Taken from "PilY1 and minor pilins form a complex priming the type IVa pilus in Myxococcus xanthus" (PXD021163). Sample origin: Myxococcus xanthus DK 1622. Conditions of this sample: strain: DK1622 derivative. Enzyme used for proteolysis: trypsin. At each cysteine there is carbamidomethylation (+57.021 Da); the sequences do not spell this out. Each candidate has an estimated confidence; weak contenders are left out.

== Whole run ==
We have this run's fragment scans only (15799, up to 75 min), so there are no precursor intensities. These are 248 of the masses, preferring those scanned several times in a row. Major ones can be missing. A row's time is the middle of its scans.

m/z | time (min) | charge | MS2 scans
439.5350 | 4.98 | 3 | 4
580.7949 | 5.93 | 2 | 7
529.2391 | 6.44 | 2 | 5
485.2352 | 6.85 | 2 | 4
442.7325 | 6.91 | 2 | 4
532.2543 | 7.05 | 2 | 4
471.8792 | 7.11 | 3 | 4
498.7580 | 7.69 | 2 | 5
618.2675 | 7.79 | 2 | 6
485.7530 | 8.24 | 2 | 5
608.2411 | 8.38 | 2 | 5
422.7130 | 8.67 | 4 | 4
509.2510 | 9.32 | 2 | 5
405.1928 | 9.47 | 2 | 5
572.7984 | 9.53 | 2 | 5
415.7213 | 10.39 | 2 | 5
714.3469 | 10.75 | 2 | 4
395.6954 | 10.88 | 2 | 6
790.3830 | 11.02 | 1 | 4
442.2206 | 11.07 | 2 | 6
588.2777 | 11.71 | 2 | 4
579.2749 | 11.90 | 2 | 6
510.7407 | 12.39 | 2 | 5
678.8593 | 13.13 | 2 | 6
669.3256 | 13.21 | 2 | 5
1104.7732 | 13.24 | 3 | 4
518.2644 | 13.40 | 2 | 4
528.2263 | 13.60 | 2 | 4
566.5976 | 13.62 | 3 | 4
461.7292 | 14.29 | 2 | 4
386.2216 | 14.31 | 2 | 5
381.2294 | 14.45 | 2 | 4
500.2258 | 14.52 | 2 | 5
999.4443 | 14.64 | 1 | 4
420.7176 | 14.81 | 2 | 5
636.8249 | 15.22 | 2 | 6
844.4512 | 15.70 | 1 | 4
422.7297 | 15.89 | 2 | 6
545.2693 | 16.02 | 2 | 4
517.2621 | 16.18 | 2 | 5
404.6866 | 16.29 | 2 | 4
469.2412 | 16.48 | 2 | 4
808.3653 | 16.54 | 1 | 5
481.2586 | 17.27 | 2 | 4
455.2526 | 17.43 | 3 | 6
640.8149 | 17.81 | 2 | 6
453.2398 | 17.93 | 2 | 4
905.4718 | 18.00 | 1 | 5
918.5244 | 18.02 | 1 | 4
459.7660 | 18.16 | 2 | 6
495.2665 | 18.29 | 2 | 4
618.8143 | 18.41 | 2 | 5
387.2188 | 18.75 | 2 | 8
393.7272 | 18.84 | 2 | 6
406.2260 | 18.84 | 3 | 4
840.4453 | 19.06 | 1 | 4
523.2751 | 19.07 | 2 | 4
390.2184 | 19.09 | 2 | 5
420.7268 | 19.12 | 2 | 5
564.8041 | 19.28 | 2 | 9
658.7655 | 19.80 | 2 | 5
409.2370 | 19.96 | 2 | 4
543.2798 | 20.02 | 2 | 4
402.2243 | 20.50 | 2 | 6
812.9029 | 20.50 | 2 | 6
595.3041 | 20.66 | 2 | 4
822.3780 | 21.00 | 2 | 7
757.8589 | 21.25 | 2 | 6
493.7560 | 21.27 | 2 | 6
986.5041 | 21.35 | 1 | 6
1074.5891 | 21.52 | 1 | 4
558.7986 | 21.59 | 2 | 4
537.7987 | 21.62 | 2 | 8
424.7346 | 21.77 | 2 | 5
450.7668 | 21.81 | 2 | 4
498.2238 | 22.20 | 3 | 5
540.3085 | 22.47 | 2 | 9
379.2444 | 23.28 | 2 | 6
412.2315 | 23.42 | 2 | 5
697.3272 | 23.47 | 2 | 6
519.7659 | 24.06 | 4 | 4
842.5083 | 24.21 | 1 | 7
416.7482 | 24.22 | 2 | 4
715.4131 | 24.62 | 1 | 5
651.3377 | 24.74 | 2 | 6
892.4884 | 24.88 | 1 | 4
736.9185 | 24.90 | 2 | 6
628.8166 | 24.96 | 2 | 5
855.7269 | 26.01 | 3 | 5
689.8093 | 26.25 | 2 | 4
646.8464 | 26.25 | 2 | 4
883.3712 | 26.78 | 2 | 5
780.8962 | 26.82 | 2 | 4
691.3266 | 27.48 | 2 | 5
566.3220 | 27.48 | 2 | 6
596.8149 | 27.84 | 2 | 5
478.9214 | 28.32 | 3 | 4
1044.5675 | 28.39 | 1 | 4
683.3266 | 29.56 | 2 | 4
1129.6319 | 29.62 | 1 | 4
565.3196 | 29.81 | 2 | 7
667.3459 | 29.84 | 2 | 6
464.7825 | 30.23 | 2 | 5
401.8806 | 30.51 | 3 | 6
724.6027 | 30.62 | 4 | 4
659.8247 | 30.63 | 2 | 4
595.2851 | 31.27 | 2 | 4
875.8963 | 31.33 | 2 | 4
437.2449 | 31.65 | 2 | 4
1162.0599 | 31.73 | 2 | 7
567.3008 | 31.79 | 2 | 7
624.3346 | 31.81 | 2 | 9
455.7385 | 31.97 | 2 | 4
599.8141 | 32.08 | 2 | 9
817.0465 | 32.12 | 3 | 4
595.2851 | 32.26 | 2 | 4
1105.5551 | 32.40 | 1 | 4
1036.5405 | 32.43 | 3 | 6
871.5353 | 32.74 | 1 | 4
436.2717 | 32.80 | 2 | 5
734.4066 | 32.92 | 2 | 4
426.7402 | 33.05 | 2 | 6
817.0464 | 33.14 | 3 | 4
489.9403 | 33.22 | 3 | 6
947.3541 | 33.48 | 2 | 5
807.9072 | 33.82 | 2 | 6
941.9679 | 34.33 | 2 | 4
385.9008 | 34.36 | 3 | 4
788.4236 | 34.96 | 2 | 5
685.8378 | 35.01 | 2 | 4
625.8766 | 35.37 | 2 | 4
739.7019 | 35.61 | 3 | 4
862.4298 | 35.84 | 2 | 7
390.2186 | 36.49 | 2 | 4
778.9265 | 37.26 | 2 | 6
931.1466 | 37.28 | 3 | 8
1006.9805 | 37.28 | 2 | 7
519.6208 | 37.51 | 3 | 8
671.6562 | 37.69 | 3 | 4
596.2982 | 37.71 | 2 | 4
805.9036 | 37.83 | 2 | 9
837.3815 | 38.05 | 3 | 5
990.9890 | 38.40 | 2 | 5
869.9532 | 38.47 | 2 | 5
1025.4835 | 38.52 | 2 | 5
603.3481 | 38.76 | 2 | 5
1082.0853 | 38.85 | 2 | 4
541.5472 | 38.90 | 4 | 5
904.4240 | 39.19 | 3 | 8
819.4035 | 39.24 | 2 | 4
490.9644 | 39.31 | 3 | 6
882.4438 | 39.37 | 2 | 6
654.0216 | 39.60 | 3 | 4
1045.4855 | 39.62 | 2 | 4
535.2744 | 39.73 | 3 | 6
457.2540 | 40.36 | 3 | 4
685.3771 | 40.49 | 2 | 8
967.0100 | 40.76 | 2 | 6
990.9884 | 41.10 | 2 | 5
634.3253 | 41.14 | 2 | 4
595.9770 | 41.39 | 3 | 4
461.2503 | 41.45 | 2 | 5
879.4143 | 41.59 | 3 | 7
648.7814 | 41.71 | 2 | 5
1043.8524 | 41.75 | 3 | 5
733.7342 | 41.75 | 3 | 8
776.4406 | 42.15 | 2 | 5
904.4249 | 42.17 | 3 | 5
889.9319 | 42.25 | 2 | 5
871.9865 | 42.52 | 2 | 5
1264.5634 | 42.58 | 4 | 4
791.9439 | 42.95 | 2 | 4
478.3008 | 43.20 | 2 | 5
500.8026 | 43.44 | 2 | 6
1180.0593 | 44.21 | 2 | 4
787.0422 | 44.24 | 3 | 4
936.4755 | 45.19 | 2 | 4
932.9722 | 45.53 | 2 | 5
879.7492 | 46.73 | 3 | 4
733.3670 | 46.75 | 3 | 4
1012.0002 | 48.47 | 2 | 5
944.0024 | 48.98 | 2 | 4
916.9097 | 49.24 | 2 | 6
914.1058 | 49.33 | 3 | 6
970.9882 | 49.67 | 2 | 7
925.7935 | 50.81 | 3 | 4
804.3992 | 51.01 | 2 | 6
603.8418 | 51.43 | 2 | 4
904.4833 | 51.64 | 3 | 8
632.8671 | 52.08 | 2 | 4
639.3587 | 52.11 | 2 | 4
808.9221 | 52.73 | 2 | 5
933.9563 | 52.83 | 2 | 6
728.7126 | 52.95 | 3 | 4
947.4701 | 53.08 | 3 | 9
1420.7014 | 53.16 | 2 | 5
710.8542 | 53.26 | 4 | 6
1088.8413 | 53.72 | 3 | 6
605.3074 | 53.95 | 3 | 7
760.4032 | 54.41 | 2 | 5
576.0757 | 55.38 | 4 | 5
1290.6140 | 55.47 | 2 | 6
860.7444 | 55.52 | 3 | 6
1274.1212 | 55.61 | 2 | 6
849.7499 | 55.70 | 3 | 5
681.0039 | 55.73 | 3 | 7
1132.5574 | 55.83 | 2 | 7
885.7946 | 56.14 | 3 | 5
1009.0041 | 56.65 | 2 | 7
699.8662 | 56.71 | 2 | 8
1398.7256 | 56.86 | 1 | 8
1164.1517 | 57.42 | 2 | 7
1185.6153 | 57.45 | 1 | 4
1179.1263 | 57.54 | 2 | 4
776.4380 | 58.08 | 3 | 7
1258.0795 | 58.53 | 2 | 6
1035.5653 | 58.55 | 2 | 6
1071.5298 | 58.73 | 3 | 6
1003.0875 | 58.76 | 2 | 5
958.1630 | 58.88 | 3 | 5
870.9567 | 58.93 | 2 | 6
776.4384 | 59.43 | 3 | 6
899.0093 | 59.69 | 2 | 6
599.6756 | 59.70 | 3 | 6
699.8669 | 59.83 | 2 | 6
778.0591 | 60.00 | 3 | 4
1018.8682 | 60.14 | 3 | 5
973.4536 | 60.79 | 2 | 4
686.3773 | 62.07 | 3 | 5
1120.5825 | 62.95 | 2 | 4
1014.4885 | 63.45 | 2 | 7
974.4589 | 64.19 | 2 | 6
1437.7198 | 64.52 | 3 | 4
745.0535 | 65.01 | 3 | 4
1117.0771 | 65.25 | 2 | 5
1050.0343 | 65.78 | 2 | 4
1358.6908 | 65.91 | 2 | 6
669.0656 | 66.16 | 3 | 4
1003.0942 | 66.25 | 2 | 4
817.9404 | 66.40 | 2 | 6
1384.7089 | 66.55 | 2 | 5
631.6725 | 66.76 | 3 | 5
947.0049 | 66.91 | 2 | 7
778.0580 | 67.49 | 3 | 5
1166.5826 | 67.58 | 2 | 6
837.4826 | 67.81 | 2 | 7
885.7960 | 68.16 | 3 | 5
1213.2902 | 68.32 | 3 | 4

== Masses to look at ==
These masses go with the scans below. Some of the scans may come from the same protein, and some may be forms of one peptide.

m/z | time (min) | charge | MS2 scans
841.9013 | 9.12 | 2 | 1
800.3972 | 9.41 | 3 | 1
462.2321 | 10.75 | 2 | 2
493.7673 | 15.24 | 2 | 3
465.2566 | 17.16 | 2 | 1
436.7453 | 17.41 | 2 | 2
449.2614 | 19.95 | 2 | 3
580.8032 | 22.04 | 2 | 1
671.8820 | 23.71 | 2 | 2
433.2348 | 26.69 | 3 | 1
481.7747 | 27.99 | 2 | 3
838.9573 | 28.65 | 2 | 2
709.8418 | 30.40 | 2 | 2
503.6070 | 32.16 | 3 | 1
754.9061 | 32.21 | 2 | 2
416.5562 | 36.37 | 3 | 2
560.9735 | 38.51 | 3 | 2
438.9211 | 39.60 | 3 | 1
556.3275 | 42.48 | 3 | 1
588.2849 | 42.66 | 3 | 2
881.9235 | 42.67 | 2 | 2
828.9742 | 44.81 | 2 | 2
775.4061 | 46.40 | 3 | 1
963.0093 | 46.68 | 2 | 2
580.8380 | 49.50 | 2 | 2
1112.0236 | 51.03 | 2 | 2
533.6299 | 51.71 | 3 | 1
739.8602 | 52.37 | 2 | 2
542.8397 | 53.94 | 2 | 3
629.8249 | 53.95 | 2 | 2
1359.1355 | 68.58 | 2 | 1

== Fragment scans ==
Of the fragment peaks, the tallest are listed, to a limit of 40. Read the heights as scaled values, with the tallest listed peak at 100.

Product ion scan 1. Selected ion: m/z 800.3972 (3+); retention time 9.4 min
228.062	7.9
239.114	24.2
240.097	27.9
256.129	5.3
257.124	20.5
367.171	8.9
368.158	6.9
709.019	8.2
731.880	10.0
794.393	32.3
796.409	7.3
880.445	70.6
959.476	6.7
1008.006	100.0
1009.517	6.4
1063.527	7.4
Peak labels: 731.880 (y13++), 880.445 (y16++ +PAE), 959.476 (y18++ +GT), 1008.006 (y19++ +P), 257.124 (b2 +QQ), 1063.527 (y20-NH3++), 239.114 (b2-H2O), 240.097 (b2-NH3), 367.171 (b3-H2O), 368.158 (b3-NH3), 794.393 (prec-H2O+++), 256.129 (int PGT)
Sequence: QQQPGTPAEGAPQQEQAQRPPR (fairly high, 90%)
Source protein: OB-fold nucleic acid binding domain protein (MXAN_2808, Q1D8J8)

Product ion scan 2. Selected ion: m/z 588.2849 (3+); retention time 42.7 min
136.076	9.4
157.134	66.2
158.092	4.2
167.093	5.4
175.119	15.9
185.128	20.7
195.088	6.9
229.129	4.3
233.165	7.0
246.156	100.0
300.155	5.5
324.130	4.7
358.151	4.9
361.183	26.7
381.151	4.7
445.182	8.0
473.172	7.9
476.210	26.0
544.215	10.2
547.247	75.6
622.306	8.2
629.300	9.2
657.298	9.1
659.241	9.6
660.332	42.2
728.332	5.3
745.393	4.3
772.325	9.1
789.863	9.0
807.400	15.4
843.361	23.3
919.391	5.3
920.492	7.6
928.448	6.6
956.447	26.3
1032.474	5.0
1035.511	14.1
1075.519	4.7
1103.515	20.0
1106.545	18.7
Peak labels: 175.119 (y1 +R), 246.156 (y2 +A), 361.183 (y3 +D), 476.210 (y4 +D), 547.247 (y5 +A), 660.332 (y6 +L), 807.400 (y7 +F), 1035.511 (y9 +DL), 1106.545 (y10 +A), 622.306 (y11++ +H), 789.863 (y14++ +DYG), 185.128 (b2 +AL), 300.155 (b3 +D), 657.298 (b6 +YGH), 728.332 (b7 +A), 843.361 (b8 +D), 956.447 (b9 +L), 1103.515 (b10 +F), 158.092 (y1-NH3), 229.129 (y2-NH3), 157.134 (a2), 629.300 (a6), 928.448 (a9), 1075.519 (a10), 167.093 (int GH-CO), 195.088 (int GH), 324.130 (int HAD), 358.151 (int YGH), 381.151 (int GHAD), 136.076 (imm(Y))
Sequence: ALDYGHADLFLADDAR (high, 99%)
Source protein: Lipoprotein (MXAN_2903, Q1D8A9)

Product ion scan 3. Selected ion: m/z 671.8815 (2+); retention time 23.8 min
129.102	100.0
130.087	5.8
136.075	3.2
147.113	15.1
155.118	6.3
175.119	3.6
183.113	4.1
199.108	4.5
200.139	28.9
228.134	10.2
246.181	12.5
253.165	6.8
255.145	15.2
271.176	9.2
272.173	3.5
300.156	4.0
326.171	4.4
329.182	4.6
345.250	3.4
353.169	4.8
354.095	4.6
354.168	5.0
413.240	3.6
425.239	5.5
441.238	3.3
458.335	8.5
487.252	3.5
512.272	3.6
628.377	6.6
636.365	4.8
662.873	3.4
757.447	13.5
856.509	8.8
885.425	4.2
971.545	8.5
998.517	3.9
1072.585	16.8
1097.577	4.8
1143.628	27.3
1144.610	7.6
Peak labels: 147.113 (y1 +K), 246.181 (y2 +V), 345.250 (y3 +V), 458.335 (y4 +L), 757.447 (y7 +SPD), 856.509 (y8 +V), 971.545 (y9 +D), 1072.585 (y10 +T), 1143.628 (y11 +A), 636.365 (y12++ +K), 200.139 (b2 +AK), 271.176 (b3 +A), 487.252 (b5 +TD), 885.425 (b9), 998.517 (b10 +L), 1097.577 (b11 +V), 129.102 (y1-H2O), 130.087 (y1-NH3), 183.113 (b2-NH3), 253.165 (b3-H2O), 662.873 (prec-H2O++), 326.171 (int PDL), 425.239 (int PDLV)
Sequence: AKATDVSPDLVVK (high, 99%)
Source protein: Outer membrane protein beta-barrel domain-containing protein (MXAN_0924, Q1DDT8)

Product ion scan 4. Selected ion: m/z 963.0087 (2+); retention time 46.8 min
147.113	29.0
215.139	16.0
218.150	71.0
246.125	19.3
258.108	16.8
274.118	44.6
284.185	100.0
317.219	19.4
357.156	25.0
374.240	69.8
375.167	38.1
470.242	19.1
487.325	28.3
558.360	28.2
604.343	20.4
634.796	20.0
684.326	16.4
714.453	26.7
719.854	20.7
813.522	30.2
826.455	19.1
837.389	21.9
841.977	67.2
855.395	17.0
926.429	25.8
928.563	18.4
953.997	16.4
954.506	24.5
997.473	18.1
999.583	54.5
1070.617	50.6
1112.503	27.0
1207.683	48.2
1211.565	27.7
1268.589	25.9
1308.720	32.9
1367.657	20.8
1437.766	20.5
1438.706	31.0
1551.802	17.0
Peak labels: 147.113 (y1 +K), 218.150 (y2 +A), 317.219 (y3 +V), 374.240 (y4 +G), 487.325 (y5 +L), 558.360 (y6 +A), 714.453 (y8 +GV), 813.522 (y9 +V), 999.583 (y11 +AD), 1070.617 (y12 +A), 1207.683 (y13 +H), 604.343 (y13++), 1308.720 (y14 +T), 1437.766 (y15 +E), 826.455 (y17++ +TL), 274.118 (b2 +SW), 375.167 (b3 +T), 855.395 (b7), 926.429 (b8 +A), 997.473 (b9 +A), 1112.503 (b10 +D), 1211.565 (b11 +V), 1268.589 (b12 +G), 634.796 (b12++), 1367.657 (b13 +V), 684.326 (b13++), 1438.706 (b14 +A), 719.854 (b14++), 1551.802 (b15 +L), 357.156 (b3-H2O), 470.242 (b4-H2O), 837.389 (b7-H2O), 246.125 (a2), 953.997 (prec-H2O++), 954.506 (prec-NH3++), 215.139 (int TL), 258.108 (int AAD)
Sequence: SWTLETHAADVGVALGVAK (high, 99%)
Source protein: Lipoprotein (MXAN_2903, Q1D8A9)

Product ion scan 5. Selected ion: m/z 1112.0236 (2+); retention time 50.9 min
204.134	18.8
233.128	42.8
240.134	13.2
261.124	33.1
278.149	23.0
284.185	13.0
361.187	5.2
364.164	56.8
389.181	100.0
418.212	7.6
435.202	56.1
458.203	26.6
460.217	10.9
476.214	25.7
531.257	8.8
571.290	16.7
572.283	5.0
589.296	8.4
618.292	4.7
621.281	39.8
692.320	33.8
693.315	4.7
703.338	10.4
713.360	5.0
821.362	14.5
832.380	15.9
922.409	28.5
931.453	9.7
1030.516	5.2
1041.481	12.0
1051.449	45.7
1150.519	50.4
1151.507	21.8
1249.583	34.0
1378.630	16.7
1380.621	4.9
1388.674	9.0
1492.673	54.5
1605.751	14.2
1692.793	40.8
Peak labels: 204.134 (y2 +GK), 364.164 (y3 +C), 435.202 (y4 +A), 621.281 (y5 +W), 692.320 (y6 +A), 821.362 (y7 +E), 922.409 (y8 +T), 1051.449 (y9 +E), 1150.519 (y10 +V), 1249.583 (y11 +V), 1378.630 (y12 +E), 1492.673 (y13 +N), 1605.751 (y14 +I), 1692.793 (y15 +S), 240.134 (b3 +AAP), 531.257 (b5 +YQ), 618.292 (b6 +S), 713.360 (b7-H2O), 233.128 (int PY-CO), 261.124 (int PY), 389.181 (int PYQ), 458.203 (int EAWA), 460.217 (int APYQ), 476.214 (int PYQS), 589.296 (int PYQSI), 703.338 (int PYQSIN)
Sequence: AAPYQSINEVVETEAWACGK (high, 99%)
Source protein: Lipoprotein (MXAN_2903, Q1D8A9)

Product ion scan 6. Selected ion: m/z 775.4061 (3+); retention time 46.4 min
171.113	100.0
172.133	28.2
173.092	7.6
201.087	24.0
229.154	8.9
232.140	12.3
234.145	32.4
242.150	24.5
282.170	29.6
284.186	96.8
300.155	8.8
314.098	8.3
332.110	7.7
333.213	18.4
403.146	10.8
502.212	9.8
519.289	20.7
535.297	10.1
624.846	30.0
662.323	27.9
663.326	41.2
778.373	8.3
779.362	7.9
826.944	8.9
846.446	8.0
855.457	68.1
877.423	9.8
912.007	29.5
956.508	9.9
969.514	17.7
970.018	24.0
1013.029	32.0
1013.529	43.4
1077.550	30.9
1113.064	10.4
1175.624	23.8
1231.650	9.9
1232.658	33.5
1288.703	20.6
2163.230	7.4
Peak labels: 234.145 (y2 +SK), 333.213 (y3 +V), 519.289 (y4 +W), 1175.624 (y10), 1288.703 (y11 +L), 826.944 (y15++), 855.457 (y16++ +G), 912.007 (y17++ +I), 969.514 (y18++ +D), 1013.029 (y19++ +S), 1077.550 (y20++ +E), 1113.064 (y21++ +A), 171.113 (b2 +VA), 300.155 (b3 +E), 502.212 (b5 +SD), 846.446 (y16-H2O++), 173.092 (int AE-CO), 201.087 (int AE), 314.098 (int ESD-H2O), 332.110 (int ESD), 403.146 (int AESD), 970.018 (y18++ M+1), 1013.529 (y19++ M+1)
Sequence: VAESDIGGGLHLGVGKEWWVSK (high, 99%)
Source protein: Outer membrane protein beta-barrel domain-containing protein (MXAN_0924, Q1DDT8)

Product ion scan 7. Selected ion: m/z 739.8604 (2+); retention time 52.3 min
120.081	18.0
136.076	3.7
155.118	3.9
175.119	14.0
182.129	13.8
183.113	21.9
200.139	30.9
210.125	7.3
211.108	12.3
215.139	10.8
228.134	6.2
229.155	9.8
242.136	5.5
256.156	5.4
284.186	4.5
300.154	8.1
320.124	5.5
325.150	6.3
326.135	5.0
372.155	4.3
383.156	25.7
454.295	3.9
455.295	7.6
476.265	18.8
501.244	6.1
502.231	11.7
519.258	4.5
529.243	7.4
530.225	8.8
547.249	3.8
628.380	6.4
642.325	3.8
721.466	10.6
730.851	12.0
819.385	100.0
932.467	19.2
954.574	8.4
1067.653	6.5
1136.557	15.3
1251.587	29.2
Peak labels: 175.119 (y1 +R), 476.265 (y4 +MAV), 819.385 (y7 +PMD), 932.467 (y8 +I), 1136.557 (y10 +GF), 1251.587 (y11 +D), 228.134 (b2 +QV), 547.249 (b5 +DGF), 210.125 (b2-H2O), 211.108 (b2-NH3), 325.150 (b3-H2O), 326.135 (b3-NH3), 383.156 (b4-NH3), 529.243 (b5-H2O), 530.225 (b5-NH3), 642.325 (b6-H2O), 200.139 (a2), 519.258 (a5), 730.851 (prec-H2O++), 320.124 (int DGF), 120.081 (imm(F))
Sequence: QVDGFIPMDMAVR (high, 99%)
Source protein: Lipoprotein (MXAN_2903, Q1D8A9)

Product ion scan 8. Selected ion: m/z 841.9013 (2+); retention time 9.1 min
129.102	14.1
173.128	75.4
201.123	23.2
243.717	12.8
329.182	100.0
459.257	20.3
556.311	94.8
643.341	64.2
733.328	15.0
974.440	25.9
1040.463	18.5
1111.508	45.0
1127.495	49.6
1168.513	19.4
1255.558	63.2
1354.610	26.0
Peak labels: 459.257 (y4), 556.311 (y5 +P), 643.341 (y6 +S), 974.440 (y9 +TDD), 1111.508 (y10 +H), 1168.513 (y11 +G), 1255.558 (y12 +S), 1354.610 (y13 +V), 201.123 (b2 +SI), 329.182 (b3 +Q), 1040.463 (b10), 1127.495 (b11 +S), 129.102 (y1-H2O), 733.328 (y14-NH3++), 173.128 (a2)
Sequence: SIQVSGHTDDSPPSQK (high, 99%)
Source protein: Chemotaxis MotB protein (MXAN_7037, Q1CWS3)

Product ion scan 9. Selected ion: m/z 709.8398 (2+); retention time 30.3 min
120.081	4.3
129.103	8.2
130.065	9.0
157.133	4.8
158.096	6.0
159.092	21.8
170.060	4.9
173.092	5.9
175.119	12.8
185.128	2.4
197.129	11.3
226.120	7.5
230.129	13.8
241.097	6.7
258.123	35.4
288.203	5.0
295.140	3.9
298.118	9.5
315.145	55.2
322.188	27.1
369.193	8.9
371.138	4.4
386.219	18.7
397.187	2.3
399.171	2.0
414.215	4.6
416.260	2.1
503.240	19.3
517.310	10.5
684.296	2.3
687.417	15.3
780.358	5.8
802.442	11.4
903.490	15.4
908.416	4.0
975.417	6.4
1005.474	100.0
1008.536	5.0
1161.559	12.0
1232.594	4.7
Peak labels: 175.119 (y1 +R), 322.188 (y2 +F), 780.358 (y6), 908.416 (y7 +Q), 1005.474 (y8 +P), 503.240 (y8++), 1161.559 (y10 +GV), 1232.594 (y11 +A), 258.123 (b2 +WA), 315.145 (b3 +G), 414.215 (b4 +V), 230.129 (a2), 386.219 (a4), 197.129 (int VP), 226.120 (int PQ), 684.296 (int PQNTQD), 120.081 (imm(F)), 159.092 (imm(W))
Sequence: WAGVPQNTQDFR (fairly high, 90%)
Source protein: Lipoprotein (MXAN_2903, Q1D8A9)

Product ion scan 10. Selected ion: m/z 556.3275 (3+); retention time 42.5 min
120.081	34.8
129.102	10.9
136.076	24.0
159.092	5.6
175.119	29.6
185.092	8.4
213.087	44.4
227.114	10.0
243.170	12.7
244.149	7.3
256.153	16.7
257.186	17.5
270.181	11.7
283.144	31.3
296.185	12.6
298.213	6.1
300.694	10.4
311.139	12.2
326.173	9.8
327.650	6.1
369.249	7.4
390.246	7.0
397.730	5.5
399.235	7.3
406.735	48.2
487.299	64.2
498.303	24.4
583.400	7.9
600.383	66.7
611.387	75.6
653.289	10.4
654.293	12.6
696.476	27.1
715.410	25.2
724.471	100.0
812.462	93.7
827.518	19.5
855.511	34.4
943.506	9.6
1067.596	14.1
Peak labels: 175.119 (y1 +R), 390.246 (y3 +SK), 487.299 (y4 +P), 600.383 (y5 +L), 300.694 (y5++), 715.410 (y6 +D), 812.462 (y7 +P), 406.735 (y7++), 943.506 (y8 +M), 399.235 (b3 +RIE), 498.303 (b4 +V), 611.387 (b5 +L), 724.471 (b6 +L), 855.511 (b7 +M), 1067.596 (b9 +PD), 397.730 (y7-H2O++), 696.476 (a6), 827.518 (a7), 185.092 (int PS), 213.087 (int PD), 326.173 (int PDL)
Sequence: RIEVLLMPDLPSKR (high, 99%)
Source protein: Chemotaxis MotB protein (MXAN_7037, Q1CWS3)

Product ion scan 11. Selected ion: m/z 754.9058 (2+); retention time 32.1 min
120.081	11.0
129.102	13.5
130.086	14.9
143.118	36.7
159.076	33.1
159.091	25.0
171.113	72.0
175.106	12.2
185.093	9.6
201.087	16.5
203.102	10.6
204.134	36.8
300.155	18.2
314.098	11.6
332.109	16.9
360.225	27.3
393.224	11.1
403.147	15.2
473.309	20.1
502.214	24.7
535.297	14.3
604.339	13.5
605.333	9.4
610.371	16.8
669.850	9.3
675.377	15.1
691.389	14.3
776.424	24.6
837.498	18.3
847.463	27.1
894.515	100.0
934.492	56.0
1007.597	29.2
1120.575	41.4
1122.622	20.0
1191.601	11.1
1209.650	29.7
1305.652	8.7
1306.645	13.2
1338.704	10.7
Compared with scan 6, this peptide measures about 815.40 Da lighter. Shared peaks include that scan's b2, b3 and b5. Shifted by that mass, divided by the ion's charge: that scan's y10 to 360.225 (y4 here), y11 to 473.309 (y5 here), y19++ to 605.333 (y13++ here), y20++ to 669.850 (y14++ here).
Peak labels: 204.134 (y2 +GK), 360.225 (y4 +GV), 473.309 (y5 +L), 610.371 (y6 +H), 837.498 (y9 +GGL), 894.515 (y10 +G), 1007.597 (y11 +I), 1122.622 (y12 +D), 1209.650 (y13 +S), 605.333 (y13++), 1338.704 (y14 +E), 669.850 (y14++), 171.113 (b2 +VA), 300.155 (b3 +E), 502.214 (b5 +SD), 129.102 (y1-H2O), 130.086 (y1-NH3), 143.118 (a2), 201.087 (int AE), 314.098 (int ESD-H2O), 332.109 (int ESD), 403.147 (int AESD)
Sequence: VAESDIGGGLHLGVGK (high, 99%)
Source protein: Outer membrane protein beta-barrel domain-containing protein (MXAN_0924, Q1DDT8)

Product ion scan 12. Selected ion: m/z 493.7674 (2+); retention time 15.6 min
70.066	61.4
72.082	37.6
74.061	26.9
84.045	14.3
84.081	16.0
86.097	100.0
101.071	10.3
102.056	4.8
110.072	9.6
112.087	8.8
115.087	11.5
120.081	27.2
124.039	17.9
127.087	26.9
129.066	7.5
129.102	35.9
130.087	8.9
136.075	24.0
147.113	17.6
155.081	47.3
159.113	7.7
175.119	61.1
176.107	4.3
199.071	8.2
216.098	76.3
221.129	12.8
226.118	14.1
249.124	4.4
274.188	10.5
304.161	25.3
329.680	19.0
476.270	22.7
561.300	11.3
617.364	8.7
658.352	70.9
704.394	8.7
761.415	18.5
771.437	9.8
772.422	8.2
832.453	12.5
Peak labels: 175.119 (y1 +R), 274.188 (y2 +V), 561.300 (y5 +AES), 658.352 (y6 +P), 329.680 (y6++), 771.437 (y7 +L), 216.098 (b2 +TN), 199.071 (b2-NH3), 74.061 (a1), 70.066 (imm(P)), 72.082 (imm(V)), 84.045 (imm(E-H2O)), 86.097 (imm(L/I)), 102.056 (imm(E)), 112.087 (imm(R-NH3))
Sequence: TNLPAESVR (high, 99%)
Source protein: Transglycosylase SLT domain protein (MXAN_3344, Q1D731)

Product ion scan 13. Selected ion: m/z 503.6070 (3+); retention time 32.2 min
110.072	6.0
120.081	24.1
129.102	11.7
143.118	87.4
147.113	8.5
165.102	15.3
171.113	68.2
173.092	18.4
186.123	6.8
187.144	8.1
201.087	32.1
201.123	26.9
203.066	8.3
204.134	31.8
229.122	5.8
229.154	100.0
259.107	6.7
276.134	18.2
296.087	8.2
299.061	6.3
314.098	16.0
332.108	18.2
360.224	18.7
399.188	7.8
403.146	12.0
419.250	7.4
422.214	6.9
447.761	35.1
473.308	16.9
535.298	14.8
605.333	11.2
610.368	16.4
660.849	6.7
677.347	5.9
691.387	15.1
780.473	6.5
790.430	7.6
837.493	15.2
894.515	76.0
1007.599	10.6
Same neutral mass as scan 11, in a different charge state and at about the same time. The peaks in common include scan 11's y2, y4, y5, y6, y9, y10, y11 and y13++.
Peak labels: 147.113 (y1 +K), 204.134 (y2 +G), 360.224 (y4 +GV), 473.308 (y5 +L), 610.368 (y6 +H), 780.473 (y8 +GL), 837.493 (y9 +G), 419.250 (y9++), 894.515 (y10 +G), 447.761 (y10++), 1007.599 (y11 +I), 605.333 (y13++ +SD), 171.113 (b2 +VA), 129.102 (y1-H2O), 186.123 (y2-H2O), 660.849 (y14-H2O++), 143.118 (a2), 173.092 (int AE-CO), 201.087 (int AE), 203.066 (int SD), 314.098 (int ESD-H2O), 332.108 (int ESD), 403.146 (int AESD), 110.072 (imm(H))
Sequence: VAESDIGGGLHLGVGK (high, 99%)
Source protein: Outer membrane protein beta-barrel domain-containing protein (MXAN_0924, Q1DDT8)

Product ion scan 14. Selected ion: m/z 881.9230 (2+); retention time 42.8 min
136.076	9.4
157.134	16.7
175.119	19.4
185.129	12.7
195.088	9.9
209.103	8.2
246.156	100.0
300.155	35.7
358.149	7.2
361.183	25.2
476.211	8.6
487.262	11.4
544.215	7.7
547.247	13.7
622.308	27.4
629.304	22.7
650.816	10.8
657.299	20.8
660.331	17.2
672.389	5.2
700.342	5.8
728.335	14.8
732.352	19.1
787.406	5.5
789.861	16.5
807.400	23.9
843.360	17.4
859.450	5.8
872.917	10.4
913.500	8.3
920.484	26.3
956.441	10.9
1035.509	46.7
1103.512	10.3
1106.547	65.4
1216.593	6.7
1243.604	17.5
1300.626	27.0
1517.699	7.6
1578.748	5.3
Same neutral mass as scan 2, in a different charge state and at about the same time. The peaks in common include that scan's y4, y5, y6, y7, y9, y10, y11++ and y14++.
Peak labels: 175.119 (y1 +R), 246.156 (y2 +A), 361.183 (y3 +D), 476.211 (y4 +D), 547.247 (y5 +A), 660.331 (y6 +L), 807.400 (y7 +F), 920.484 (y8 +L), 1035.509 (y9 +D), 1106.547 (y10 +A), 1243.604 (y11 +H), 622.308 (y11++), 1300.626 (y12 +G), 650.816 (y12++), 732.352 (y13++ +Y), 789.861 (y14++ +D), 185.129 (b2 +AL), 300.155 (b3 +D), 657.299 (b6 +YGH), 728.335 (b7 +A), 843.360 (b8 +D), 956.441 (b9 +L), 1103.512 (b10 +F), 1216.593 (b11 +L), 1517.699 (b14 +ADD), 157.134 (a2), 629.304 (a6), 700.342 (a7), 872.917 (prec-H2O++), 195.088 (int GH), 209.103 (int HA), 358.149 (int YGH), 136.076 (imm(Y))
Sequence: ALDYGHADLFLADDAR (high, 99%)
Source protein: Lipoprotein (MXAN_2903, Q1D8A9)

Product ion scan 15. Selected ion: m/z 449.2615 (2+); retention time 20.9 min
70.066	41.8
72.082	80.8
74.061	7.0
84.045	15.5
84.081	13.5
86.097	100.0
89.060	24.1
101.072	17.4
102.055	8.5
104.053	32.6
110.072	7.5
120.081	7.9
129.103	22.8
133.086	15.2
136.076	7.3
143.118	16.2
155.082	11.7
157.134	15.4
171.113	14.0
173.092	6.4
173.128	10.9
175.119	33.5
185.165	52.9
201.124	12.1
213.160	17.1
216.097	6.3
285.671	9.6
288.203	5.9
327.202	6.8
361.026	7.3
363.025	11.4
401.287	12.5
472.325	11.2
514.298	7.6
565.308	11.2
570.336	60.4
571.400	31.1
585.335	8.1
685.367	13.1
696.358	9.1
Peak labels: 175.119 (y1 +R), 570.336 (y5), 285.671 (y5++), 685.367 (y6 +D), 213.160 (b2 +LV), 185.165 (a2), 143.118 (int LG-CO), 171.113 (int LG), 70.066 (imm(P)), 72.082 (imm(V)), 84.045 (imm(Q-NH3)), 86.097 (imm(L/I)), 101.072 (imm(Q))
Sequence: LVDPQLGR (fairly high, 90%)
Source protein: Uncharacterized protein (MXAN_5567, Q1D0W7)

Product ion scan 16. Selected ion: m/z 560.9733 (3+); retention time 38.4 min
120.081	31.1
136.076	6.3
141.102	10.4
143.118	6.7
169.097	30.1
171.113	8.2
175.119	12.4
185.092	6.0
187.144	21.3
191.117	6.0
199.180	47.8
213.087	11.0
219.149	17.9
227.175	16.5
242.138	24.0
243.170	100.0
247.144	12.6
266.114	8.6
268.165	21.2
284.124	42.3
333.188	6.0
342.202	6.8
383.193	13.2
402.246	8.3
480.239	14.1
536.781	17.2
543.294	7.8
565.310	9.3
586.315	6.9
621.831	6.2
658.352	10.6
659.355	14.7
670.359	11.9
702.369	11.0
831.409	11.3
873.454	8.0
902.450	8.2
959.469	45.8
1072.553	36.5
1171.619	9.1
Peak labels: 175.119 (y1 +R), 402.246 (y4 +GVA), 565.310 (y5 +Y), 702.369 (y6 +H), 831.409 (y7 +E), 902.450 (y8 +A), 959.469 (y9 +G), 480.239 (y9++), 1072.553 (y10 +I), 536.781 (y10++), 1171.619 (y11 +V), 586.315 (y11++), 621.831 (y12++ +A), 670.359 (y13++ +P), 227.175 (b2 +IL), 342.202 (b3 +D), 199.180 (a2), 141.102 (int PA-CO), 143.118 (int AV-CO), 169.097 (int PA), 171.113 (int AV), 185.092 (int DP-CO), 213.087 (int DP), 268.165 (int PAV), 284.124 (int DPA), 383.193 (int DPAV), 136.076 (imm(Y))
Sequence: ILDPAVIGAEHYGVAR (high, 99%)
Source protein: ATP synthase subunit beta (atpD, Q1CX36)

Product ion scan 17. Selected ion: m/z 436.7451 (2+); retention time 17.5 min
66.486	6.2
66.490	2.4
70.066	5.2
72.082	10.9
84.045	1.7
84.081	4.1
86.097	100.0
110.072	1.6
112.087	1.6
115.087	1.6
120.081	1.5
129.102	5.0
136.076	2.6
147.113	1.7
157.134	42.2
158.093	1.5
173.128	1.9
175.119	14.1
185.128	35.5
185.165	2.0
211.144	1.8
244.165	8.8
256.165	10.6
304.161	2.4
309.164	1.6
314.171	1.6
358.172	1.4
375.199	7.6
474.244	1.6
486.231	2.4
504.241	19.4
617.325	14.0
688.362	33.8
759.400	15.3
Peak labels: 175.119 (y1 +R), 304.161 (y2 +E), 375.199 (y3 +A), 504.241 (y4 +E), 617.325 (y5 +L), 309.164 (y5++), 688.362 (y6 +A), 759.400 (y7 +A), 185.128 (b2 +LA), 256.165 (b3 +A), 158.093 (y1-NH3), 358.172 (y3-NH3), 486.231 (y4-H2O), 157.134 (a2), 314.171 (int ALE), 84.045 (imm(E-H2O)), 86.097 (imm(L/I)), 112.087 (imm(R-NH3))
Sequence: LAALEAER (high, 99%)
Source protein: Chemotaxis MotB protein (MXAN_7037, Q1CWS3)

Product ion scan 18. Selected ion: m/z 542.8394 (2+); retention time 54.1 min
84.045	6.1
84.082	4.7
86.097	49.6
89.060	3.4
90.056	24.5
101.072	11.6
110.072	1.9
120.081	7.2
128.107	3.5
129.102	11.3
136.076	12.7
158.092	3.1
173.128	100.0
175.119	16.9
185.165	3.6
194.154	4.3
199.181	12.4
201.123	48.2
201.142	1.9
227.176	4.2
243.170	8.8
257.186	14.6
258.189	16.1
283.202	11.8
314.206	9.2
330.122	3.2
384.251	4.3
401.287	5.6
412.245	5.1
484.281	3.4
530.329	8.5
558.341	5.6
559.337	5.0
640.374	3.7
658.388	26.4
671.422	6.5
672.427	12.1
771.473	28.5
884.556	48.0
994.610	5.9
Peak labels: 175.119 (y1 +R), 401.287 (y3 +LI), 530.329 (y4 +E), 658.388 (y5 +Q), 771.473 (y6 +L), 884.556 (y7 +L), 201.123 (b2 +TV), 314.206 (b3 +L), 158.092 (y1-NH3), 640.374 (y5-H2O), 173.128 (a2), 199.181 (int LL-CO), 227.176 (int LL), 84.045 (imm(E-H2O)), 86.097 (imm(L/I)), 101.072 (imm(Q))
Sequence: TVLLQELIR (high, 99%)
Source protein: ATP synthase subunit beta (atpD, Q1CX36)

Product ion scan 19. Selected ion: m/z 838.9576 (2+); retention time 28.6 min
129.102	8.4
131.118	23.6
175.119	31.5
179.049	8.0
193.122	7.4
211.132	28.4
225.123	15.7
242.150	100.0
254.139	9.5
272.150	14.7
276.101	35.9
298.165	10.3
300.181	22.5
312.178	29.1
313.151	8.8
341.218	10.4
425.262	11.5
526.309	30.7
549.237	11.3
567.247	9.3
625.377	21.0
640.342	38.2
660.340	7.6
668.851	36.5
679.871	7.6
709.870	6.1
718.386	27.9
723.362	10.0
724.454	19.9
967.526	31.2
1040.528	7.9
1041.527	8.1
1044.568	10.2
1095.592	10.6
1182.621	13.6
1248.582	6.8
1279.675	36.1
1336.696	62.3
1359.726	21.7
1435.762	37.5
Peak labels: 175.119 (y1 +R), 312.178 (y2 +H), 425.262 (y3 +L), 526.309 (y4 +T), 625.377 (y5 +V), 967.526 (y8 +QDV), 1095.592 (y9 +Q), 1182.621 (y10 +S), 1279.675 (y11 +P), 640.342 (y11++), 1336.696 (y12 +G), 668.851 (y12++), 1435.762 (y13 +V), 718.386 (y13++), 242.150 (b2 +LQ), 341.218 (b3 +V), 660.340 (y12-NH3++), 709.870 (y13-NH3++), 225.123 (b2-NH3), 313.151 (int PSQ)
Sequence: LQVGPSQQDVVTLHR (high, 99%)
Source protein: Lipoprotein (MXAN_2903, Q1D8A9)

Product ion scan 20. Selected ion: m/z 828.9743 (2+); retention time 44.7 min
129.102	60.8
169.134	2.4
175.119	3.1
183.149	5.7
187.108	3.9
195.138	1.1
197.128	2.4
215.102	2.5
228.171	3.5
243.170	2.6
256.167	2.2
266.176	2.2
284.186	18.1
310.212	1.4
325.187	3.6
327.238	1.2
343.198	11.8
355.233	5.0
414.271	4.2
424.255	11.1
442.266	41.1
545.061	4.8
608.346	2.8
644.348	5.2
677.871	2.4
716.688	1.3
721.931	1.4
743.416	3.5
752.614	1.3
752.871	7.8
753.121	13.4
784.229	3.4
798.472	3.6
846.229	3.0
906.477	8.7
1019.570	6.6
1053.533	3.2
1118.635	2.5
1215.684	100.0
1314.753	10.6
Peak labels: 175.119 (y1 +R), 644.348 (y8), 743.416 (y9 +V), 906.477 (y10 +Y), 1019.570 (y11 +L), 1118.635 (y12 +V), 1215.684 (y13 +P), 608.346 (y13++), 1314.753 (y14 +V), 721.931 (y15++ +K), 215.102 (b2 +DV), 343.198 (b3 +K), 442.266 (b4 +V), 325.187 (b3-H2O), 424.255 (b4-H2O), 187.108 (a2), 414.271 (a4), 169.134 (int VP-CO), 197.128 (int VP), 228.171 (int VK), 310.212 (int PVL), 327.238 (int VKV)
Sequence: DVKVPVLYVGAAGGVGR (high, 99%)
Source protein: Lipoprotein (MXAN_2903, Q1D8A9)

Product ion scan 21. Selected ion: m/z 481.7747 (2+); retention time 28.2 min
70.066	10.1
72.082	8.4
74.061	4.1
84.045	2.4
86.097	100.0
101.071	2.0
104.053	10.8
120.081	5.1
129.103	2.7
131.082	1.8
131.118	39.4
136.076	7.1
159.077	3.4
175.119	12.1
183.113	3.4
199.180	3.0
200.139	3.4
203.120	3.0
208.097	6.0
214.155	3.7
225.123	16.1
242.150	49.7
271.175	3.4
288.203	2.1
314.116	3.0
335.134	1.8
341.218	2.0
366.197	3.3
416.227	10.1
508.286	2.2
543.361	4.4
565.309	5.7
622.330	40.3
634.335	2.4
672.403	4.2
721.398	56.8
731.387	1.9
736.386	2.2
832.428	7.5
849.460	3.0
Peak labels: 175.119 (y1 +R), 288.203 (y2 +L), 508.286 (y4 +GY), 565.309 (y5 +G), 622.330 (y6 +G), 721.398 (y7 +V), 849.460 (y8 +Q), 242.150 (b2 +LQ), 341.218 (b3 +V), 271.175 (y2-NH3), 832.428 (y8-NH3), 225.123 (b2-NH3), 214.155 (a2), 335.134 (int GGGY), 72.082 (imm(V)), 84.045 (imm(Q-NH3)), 86.097 (imm(L/I)), 101.071 (imm(Q)), 136.076 (imm(Y))
Sequence: LQVGGGYLR (high, 99%)
Source protein: Outer membrane protein beta-barrel domain-containing protein (MXAN_0924, Q1DDT8)

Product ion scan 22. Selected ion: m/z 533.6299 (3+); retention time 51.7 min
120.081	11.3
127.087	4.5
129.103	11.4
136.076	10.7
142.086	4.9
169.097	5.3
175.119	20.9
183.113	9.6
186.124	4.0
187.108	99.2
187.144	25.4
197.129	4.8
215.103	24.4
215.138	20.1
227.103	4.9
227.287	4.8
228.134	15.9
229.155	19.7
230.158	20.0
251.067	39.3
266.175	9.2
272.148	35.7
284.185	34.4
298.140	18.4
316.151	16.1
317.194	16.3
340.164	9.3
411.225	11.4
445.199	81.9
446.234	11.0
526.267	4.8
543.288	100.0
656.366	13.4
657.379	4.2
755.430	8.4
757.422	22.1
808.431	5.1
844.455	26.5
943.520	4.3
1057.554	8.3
Peak labels: 175.119 (y1 +R), 317.194 (y3 +AA), 446.234 (y4 +E), 543.288 (y5 +P), 272.148 (y5++), 757.422 (y7 +TL), 844.455 (y8 +S), 1057.554 (y10 +NV), 215.103 (b2 +DV), 316.151 (b3 +T), 656.366 (b6 +LLN), 755.430 (b7 +V), 943.520 (b9 +ST), 526.267 (y5-NH3), 298.140 (b3-H2O), 411.225 (b4-H2O), 187.108 (a2), 187.144 (int TL-CO), 197.129 (int TL-H2O), 215.138 (int TL), 227.103 (int PE), 228.134 (int LN)
Sequence: DVTLLNVSTLPEAAR (high, 99%)
Source protein: Lipoprotein (MXAN_2903, Q1D8A9)

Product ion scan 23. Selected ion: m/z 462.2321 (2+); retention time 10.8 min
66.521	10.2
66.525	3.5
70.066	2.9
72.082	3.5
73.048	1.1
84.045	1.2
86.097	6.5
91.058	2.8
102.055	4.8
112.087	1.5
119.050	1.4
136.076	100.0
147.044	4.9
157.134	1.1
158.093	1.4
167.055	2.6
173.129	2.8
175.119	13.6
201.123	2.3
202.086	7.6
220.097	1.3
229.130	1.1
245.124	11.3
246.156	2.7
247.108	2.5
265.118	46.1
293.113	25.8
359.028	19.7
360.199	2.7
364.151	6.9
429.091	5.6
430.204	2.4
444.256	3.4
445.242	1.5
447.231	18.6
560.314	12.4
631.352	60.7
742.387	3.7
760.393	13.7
Peak labels: 175.119 (y1 +R), 246.156 (y2 +A), 360.199 (y3 +N), 447.231 (y4 +S), 560.314 (y5 +L), 631.352 (y6 +A), 760.393 (y7 +E), 293.113 (b2 +YE), 364.151 (b3 +A), 158.093 (y1-NH3), 229.130 (y2-NH3), 430.204 (y4-NH3), 742.387 (y7-H2O), 265.118 (a2), 173.129 (int LS-CO), 201.123 (int LS), 84.045 (imm(E-H2O)), 86.097 (imm(L/I)), 102.055 (imm(E)), 112.087 (imm(R-NH3)), 136.076 (imm(Y))
Sequence: YEALSNAR (high, 99%)
Source protein: Lipoprotein (MXAN_2903, Q1D8A9)

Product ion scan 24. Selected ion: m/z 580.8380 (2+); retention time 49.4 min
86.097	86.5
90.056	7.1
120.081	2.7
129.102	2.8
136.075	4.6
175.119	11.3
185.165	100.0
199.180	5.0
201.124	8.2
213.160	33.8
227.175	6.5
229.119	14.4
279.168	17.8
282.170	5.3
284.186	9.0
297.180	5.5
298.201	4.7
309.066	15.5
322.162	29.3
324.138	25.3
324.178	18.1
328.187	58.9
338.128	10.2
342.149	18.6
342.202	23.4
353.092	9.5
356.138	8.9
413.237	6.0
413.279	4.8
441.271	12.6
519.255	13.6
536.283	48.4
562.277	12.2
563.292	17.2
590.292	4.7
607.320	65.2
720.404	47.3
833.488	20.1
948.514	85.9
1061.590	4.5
Peak labels: 175.119 (y1 +R), 536.283 (y4 +PYT), 607.320 (y5 +A), 720.404 (y6 +L), 833.488 (y7 +L), 948.514 (y8 +D), 1061.590 (y9 +I), 213.160 (b2 +VI), 328.187 (b3 +D), 441.271 (b4 +L), 519.255 (y4-NH3), 590.292 (y5-NH3), 185.165 (a2), 413.279 (a4), 199.180 (int LL-CO), 201.124 (int ID-CO), 227.175 (int LL), 229.119 (int ID), 342.202 (int IDL), 413.237 (int DLLA), 86.097 (imm(L/I)), 136.075 (imm(Y))
Sequence: VIDLLAPYTR (high, 99%)
Source protein: ATP synthase subunit beta (atpD, Q1CX36)

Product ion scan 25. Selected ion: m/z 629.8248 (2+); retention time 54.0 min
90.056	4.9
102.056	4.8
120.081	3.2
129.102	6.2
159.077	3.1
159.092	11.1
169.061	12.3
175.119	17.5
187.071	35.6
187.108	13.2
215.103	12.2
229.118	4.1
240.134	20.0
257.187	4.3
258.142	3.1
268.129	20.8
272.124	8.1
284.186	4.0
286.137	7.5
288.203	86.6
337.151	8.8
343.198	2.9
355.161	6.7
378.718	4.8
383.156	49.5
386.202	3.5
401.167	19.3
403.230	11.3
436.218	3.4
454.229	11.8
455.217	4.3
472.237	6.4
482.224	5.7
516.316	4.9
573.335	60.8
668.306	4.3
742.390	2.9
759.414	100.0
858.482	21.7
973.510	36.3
Peak labels: 175.119 (y1 +R), 288.203 (y2 +L), 403.230 (y3 +D), 516.316 (y4 +I), 573.335 (y5 +G), 759.414 (y6 +W), 858.482 (y7 +V), 973.510 (y8 +D), 187.071 (b2 +EG), 286.137 (b3 +V), 401.167 (b4 +D), 386.202 (y3-NH3), 742.390 (y6-NH3), 169.061 (b2-H2O), 268.129 (b3-H2O), 383.156 (b4-H2O), 482.224 (b5-H2O), 668.306 (b6-H2O), 102.056 (a1), 159.077 (a2), 258.142 (a3), 187.108 (int VD-CO), 215.103 (int VD), 229.118 (int ID), 272.124 (int GVD), 159.092 (imm(W))
Sequence: EGVDVWGIDLR (high, 99%)
Source protein: Lipoprotein (MXAN_2903, Q1D8A9)

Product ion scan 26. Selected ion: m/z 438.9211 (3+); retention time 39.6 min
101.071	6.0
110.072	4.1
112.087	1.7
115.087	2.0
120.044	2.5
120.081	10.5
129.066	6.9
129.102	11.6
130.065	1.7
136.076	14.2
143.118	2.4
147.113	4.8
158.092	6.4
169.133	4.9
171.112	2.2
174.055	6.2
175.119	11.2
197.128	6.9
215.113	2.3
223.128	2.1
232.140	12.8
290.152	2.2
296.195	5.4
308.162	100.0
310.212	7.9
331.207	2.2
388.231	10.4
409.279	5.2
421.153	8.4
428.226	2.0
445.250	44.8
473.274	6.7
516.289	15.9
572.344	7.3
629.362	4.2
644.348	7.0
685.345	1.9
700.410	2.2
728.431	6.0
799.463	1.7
Peak labels: 175.119 (y1 +R), 232.140 (y2 +G), 331.207 (y3 +V), 388.231 (y4 +G), 445.250 (y5 +G), 223.128 (y5++), 516.289 (y6 +A), 644.348 (y8 +GA), 197.128 (b2 +VP), 296.195 (b3 +V), 409.279 (b4 +L), 572.344 (b5 +Y), 728.431 (b7 +VG), 799.463 (b8 +A), 158.092 (y1-NH3), 215.113 (y2-NH3), 428.226 (y5-NH3), 169.133 (a2), 101.071 (int GA-CO), 129.066 (int GA), 310.212 (int PVL), 473.274 (int PVLY), 629.362 (int PVLYVG), 112.087 (imm(R-NH3)), 136.076 (imm(Y))
Sequence: VPVLYVGAAGGVGR (high, 99%)
Source protein: Lipoprotein (MXAN_2903, Q1D8A9)

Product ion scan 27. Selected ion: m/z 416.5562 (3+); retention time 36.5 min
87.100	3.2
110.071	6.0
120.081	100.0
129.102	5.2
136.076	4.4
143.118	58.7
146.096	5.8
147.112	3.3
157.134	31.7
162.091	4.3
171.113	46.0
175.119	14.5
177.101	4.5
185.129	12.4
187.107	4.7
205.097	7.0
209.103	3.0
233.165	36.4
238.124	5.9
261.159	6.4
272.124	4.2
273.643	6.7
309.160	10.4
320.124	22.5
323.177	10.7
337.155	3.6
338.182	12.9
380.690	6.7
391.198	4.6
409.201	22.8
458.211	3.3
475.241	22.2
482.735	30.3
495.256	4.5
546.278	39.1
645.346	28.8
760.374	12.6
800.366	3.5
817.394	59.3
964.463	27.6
Peak labels: 175.119 (y1 +R), 338.182 (y2 +Y), 475.241 (y3 +H), 238.124 (y3++), 546.278 (y4 +A), 273.643 (y4++), 645.346 (y5 +V), 323.177 (y5++), 760.374 (y6 +D), 380.690 (y6++), 817.394 (y7 +G), 409.201 (y7++), 964.463 (y8 +F), 482.735 (y8++), 171.113 (b2 +VA), 458.211 (y3-NH3), 800.366 (y7-NH3), 143.118 (a2), 157.134 (int AL-CO), 177.101 (int FG-CO), 185.129 (int AL), 205.097 (int FG), 209.103 (int AH), 233.165 (int LF-CO), 261.159 (int LF), 272.124 (int GDV), 320.124 (int FGD), 110.071 (imm(H)), 120.081 (imm(F)), 136.076 (imm(Y))
Sequence: VALFGDVAHYR (high, 99%)
Source protein: Lipoprotein (MXAN_2903, Q1D8A9)

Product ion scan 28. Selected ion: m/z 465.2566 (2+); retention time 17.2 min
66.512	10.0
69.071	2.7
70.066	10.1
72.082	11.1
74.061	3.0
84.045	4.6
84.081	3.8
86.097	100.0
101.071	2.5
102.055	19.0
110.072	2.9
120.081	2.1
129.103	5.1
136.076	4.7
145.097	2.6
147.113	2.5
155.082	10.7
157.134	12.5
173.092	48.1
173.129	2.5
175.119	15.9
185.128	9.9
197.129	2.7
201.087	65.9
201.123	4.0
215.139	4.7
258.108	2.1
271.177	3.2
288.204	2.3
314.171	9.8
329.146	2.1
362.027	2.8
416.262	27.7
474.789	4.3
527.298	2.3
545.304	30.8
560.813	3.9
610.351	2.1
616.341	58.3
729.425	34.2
Peak labels: 175.119 (y1 +R), 288.204 (y2 +I), 416.262 (y4 +GA), 545.304 (y5 +E), 616.341 (y6 +A), 729.425 (y7 +I), 201.087 (b2 +AE), 314.171 (b3 +I), 271.177 (y2-NH3), 527.298 (y5-H2O), 173.092 (a2), 157.134 (int IA-CO), 185.128 (int IA), 258.108 (int AEG), 329.146 (int AEGA), 84.045 (imm(E-H2O)), 86.097 (imm(L/I)), 102.055 (imm(E))
Sequence: AEIAEGAIR (high, 99%)
Source protein: Chemotaxis MotB protein (MXAN_7037, Q1CWS3)

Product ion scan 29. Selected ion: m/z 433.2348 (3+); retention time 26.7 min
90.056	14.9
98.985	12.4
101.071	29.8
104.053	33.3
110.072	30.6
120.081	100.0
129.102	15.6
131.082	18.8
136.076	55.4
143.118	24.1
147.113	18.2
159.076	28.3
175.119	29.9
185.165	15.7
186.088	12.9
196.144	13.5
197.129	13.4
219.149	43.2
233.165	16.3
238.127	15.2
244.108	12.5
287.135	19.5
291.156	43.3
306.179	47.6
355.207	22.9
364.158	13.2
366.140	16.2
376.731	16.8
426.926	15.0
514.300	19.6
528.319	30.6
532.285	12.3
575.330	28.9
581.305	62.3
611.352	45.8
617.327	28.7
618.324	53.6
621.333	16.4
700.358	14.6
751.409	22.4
Peak labels: 147.113 (y1 +K), 355.207 (y3 +HA), 581.305 (y5 +PE), 291.156 (y5++), 751.409 (y7 +GL), 159.076 (b2 +TG), 287.135 (b3 +Q), 129.102 (y1-H2O), 131.082 (a2), 364.158 (int PEH), 101.071 (imm(Q)), 110.072 (imm(H)), 120.081 (imm(F))
Sequence: TGQFIGLPEHAK (high, 99%)
Source protein: Acyltransferase domain protein (MXAN_1596, Q1DBX5)

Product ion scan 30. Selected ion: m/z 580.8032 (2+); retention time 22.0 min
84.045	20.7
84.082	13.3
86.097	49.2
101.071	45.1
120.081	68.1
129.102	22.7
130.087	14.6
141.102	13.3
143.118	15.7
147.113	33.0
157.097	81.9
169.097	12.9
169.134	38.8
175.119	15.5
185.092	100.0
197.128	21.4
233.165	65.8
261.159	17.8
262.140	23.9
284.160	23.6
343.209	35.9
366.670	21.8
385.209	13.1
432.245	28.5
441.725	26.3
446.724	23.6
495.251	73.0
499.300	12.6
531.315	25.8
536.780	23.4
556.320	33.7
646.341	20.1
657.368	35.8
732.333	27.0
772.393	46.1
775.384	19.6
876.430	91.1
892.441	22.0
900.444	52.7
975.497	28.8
Peak labels: 175.119 (y1 +R), 343.209 (y3 +PA), 499.300 (y5 +GV), 556.320 (y6 +G), 657.368 (y7 +T), 772.393 (y8 +D), 261.159 (b2 +FL), 441.725 (y9-H2O++), 233.165 (a2), 84.045 (imm(Q-NH3)), 86.097 (imm(L/I)), 101.071 (imm(Q)), 120.081 (imm(F))
Sequence: FLQDTGGVPAR (fairly high, 90%)
Source protein: Chemotaxis MotB protein (MXAN_7037, Q1CWS3)

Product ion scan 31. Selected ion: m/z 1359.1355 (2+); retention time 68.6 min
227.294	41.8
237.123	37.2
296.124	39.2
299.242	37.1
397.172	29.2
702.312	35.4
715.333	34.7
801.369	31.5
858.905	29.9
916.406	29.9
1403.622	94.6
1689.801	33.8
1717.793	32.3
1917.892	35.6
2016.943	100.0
Peak labels: 296.124 (y2 +YN), 397.172 (y3 +T), 702.312 (y6 +FSA), 801.369 (y7 +V), 916.406 (b8), 858.905 (b15++)
Sequence: IRNESNSDSWNVTNVSLVFSATYN (fairly high, 90%)
Source protein: Outer membrane protein beta-barrel domain-containing protein (MXAN_0924, Q1DDT8)

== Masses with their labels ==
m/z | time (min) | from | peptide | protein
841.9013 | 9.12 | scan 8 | SIQVSGHTDDSPPSQK | Chemotaxis MotB protein (Q1CWS3)
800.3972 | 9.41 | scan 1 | QQQPGTPAEGAPQQEQAQRPPR | OB-fold nucleic acid binding domain protein (Q1D8J8)
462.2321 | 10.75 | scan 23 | YEALSNAR | Lipoprotein (Q1D8A9)
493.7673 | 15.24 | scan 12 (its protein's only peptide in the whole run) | TNLPAESVR | Transglycosylase SLT domain protein (Q1D731) (rests on one peptide)
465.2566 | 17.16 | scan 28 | AEIAEGAIR | Chemotaxis MotB protein (Q1CWS3)
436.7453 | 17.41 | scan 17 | LAALEAER | Chemotaxis MotB protein (Q1CWS3)
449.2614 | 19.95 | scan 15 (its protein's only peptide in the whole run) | LVDPQLGR | Uncharacterized protein (Q1D0W7) (rests on one peptide)
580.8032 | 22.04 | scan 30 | FLQDTGGVPAR | Chemotaxis MotB protein (Q1CWS3)
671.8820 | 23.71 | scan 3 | AKATDVSPDLVVK | Outer membrane protein beta-barrel domain-containing protein (Q1DDT8)
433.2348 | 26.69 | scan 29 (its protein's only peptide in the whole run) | TGQFIGLPEHAK | Acyltransferase domain protein (Q1DBX5) (rests on one peptide)
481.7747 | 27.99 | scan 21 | LQVGGGYLR | Outer membrane protein beta-barrel domain-containing protein (Q1DDT8)
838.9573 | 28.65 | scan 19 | LQVGPSQQDVVTLHR | Lipoprotein (Q1D8A9)
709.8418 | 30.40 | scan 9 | WAGVPQNTQDFR | Lipoprotein (Q1D8A9)
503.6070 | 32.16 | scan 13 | VAESDIGGGLHLGVGK | Outer membrane protein beta-barrel domain-containing protein (Q1DDT8)
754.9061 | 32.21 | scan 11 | VAESDIGGGLHLGVGK | Outer membrane protein beta-barrel domain-containing protein (Q1DDT8)
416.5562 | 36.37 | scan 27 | VALFGDVAHYR | Lipoprotein (Q1D8A9)
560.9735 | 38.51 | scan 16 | ILDPAVIGAEHYGVAR | atpD
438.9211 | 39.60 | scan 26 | VPVLYVGAAGGVGR | Lipoprotein (Q1D8A9)
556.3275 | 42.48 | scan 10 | RIEVLLMPDLPSKR | Chemotaxis MotB protein (Q1CWS3)
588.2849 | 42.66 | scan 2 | ALDYGHADLFLADDAR | Lipoprotein (Q1D8A9)
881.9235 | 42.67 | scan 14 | ALDYGHADLFLADDAR | Lipoprotein (Q1D8A9)
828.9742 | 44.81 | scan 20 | DVKVPVLYVGAAGGVGR | Lipoprotein (Q1D8A9)
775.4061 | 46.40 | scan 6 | VAESDIGGGLHLGVGKEWWVSK | Outer membrane protein beta-barrel domain-containing protein (Q1DDT8)
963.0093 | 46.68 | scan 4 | SWTLETHAADVGVALGVAK | Lipoprotein (Q1D8A9)
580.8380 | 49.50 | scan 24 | VIDLLAPYTR | atpD
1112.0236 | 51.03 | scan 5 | AAPYQSINEVVETEAWACGK | Lipoprotein (Q1D8A9)
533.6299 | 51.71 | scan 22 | DVTLLNVSTLPEAAR | Lipoprotein (Q1D8A9)
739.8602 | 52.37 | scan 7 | QVDGFIPMDMAVR | Lipoprotein (Q1D8A9)
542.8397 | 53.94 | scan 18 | TVLLQELIR | atpD
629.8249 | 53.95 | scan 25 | EGVDVWGIDLR | Lipoprotein (Q1D8A9)
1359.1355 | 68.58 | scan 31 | IRNESNSDSWNVTNVSLVFSATYN | Outer membrane protein beta-barrel domain-containing protein (Q1DDT8)

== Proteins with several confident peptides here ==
- Scans 2, 4, 5, 7, 9, 14, 19, 20, 22, 23, 25, 26 and 27: 12 peptides of Lipoprotein (MXAN_2903, Q1D8A9). These scans cover residues 137-147, 150-164, 217-239, 243-261, 302-314, 330-337, 443-462, 472-488 and 501-531 of its 545 residues.
- Scans 3, 6, 11, 13, 21 and 31: 5 peptides of Outer membrane protein beta-barrel domain-containing protein (MXAN_0924, Q1DDT8). These scans cover residues 43-64, 152-173 and 188-211 of its 211 residues.
- Scans 8, 10, 17, 28 and 30: 5 peptides of Chemotaxis MotB protein (MXAN_7037, Q1CWS3). These scans cover residues 75-82, 126-134, 181-196, 218-228 and 255-268 of its 295 residues.
- Scans 16, 18 and 24: 3 peptides of ATP synthase subunit beta (atpD, Q1CX36). These scans cover residues 143-152, 167-175 and 362-377 of its 481 residues.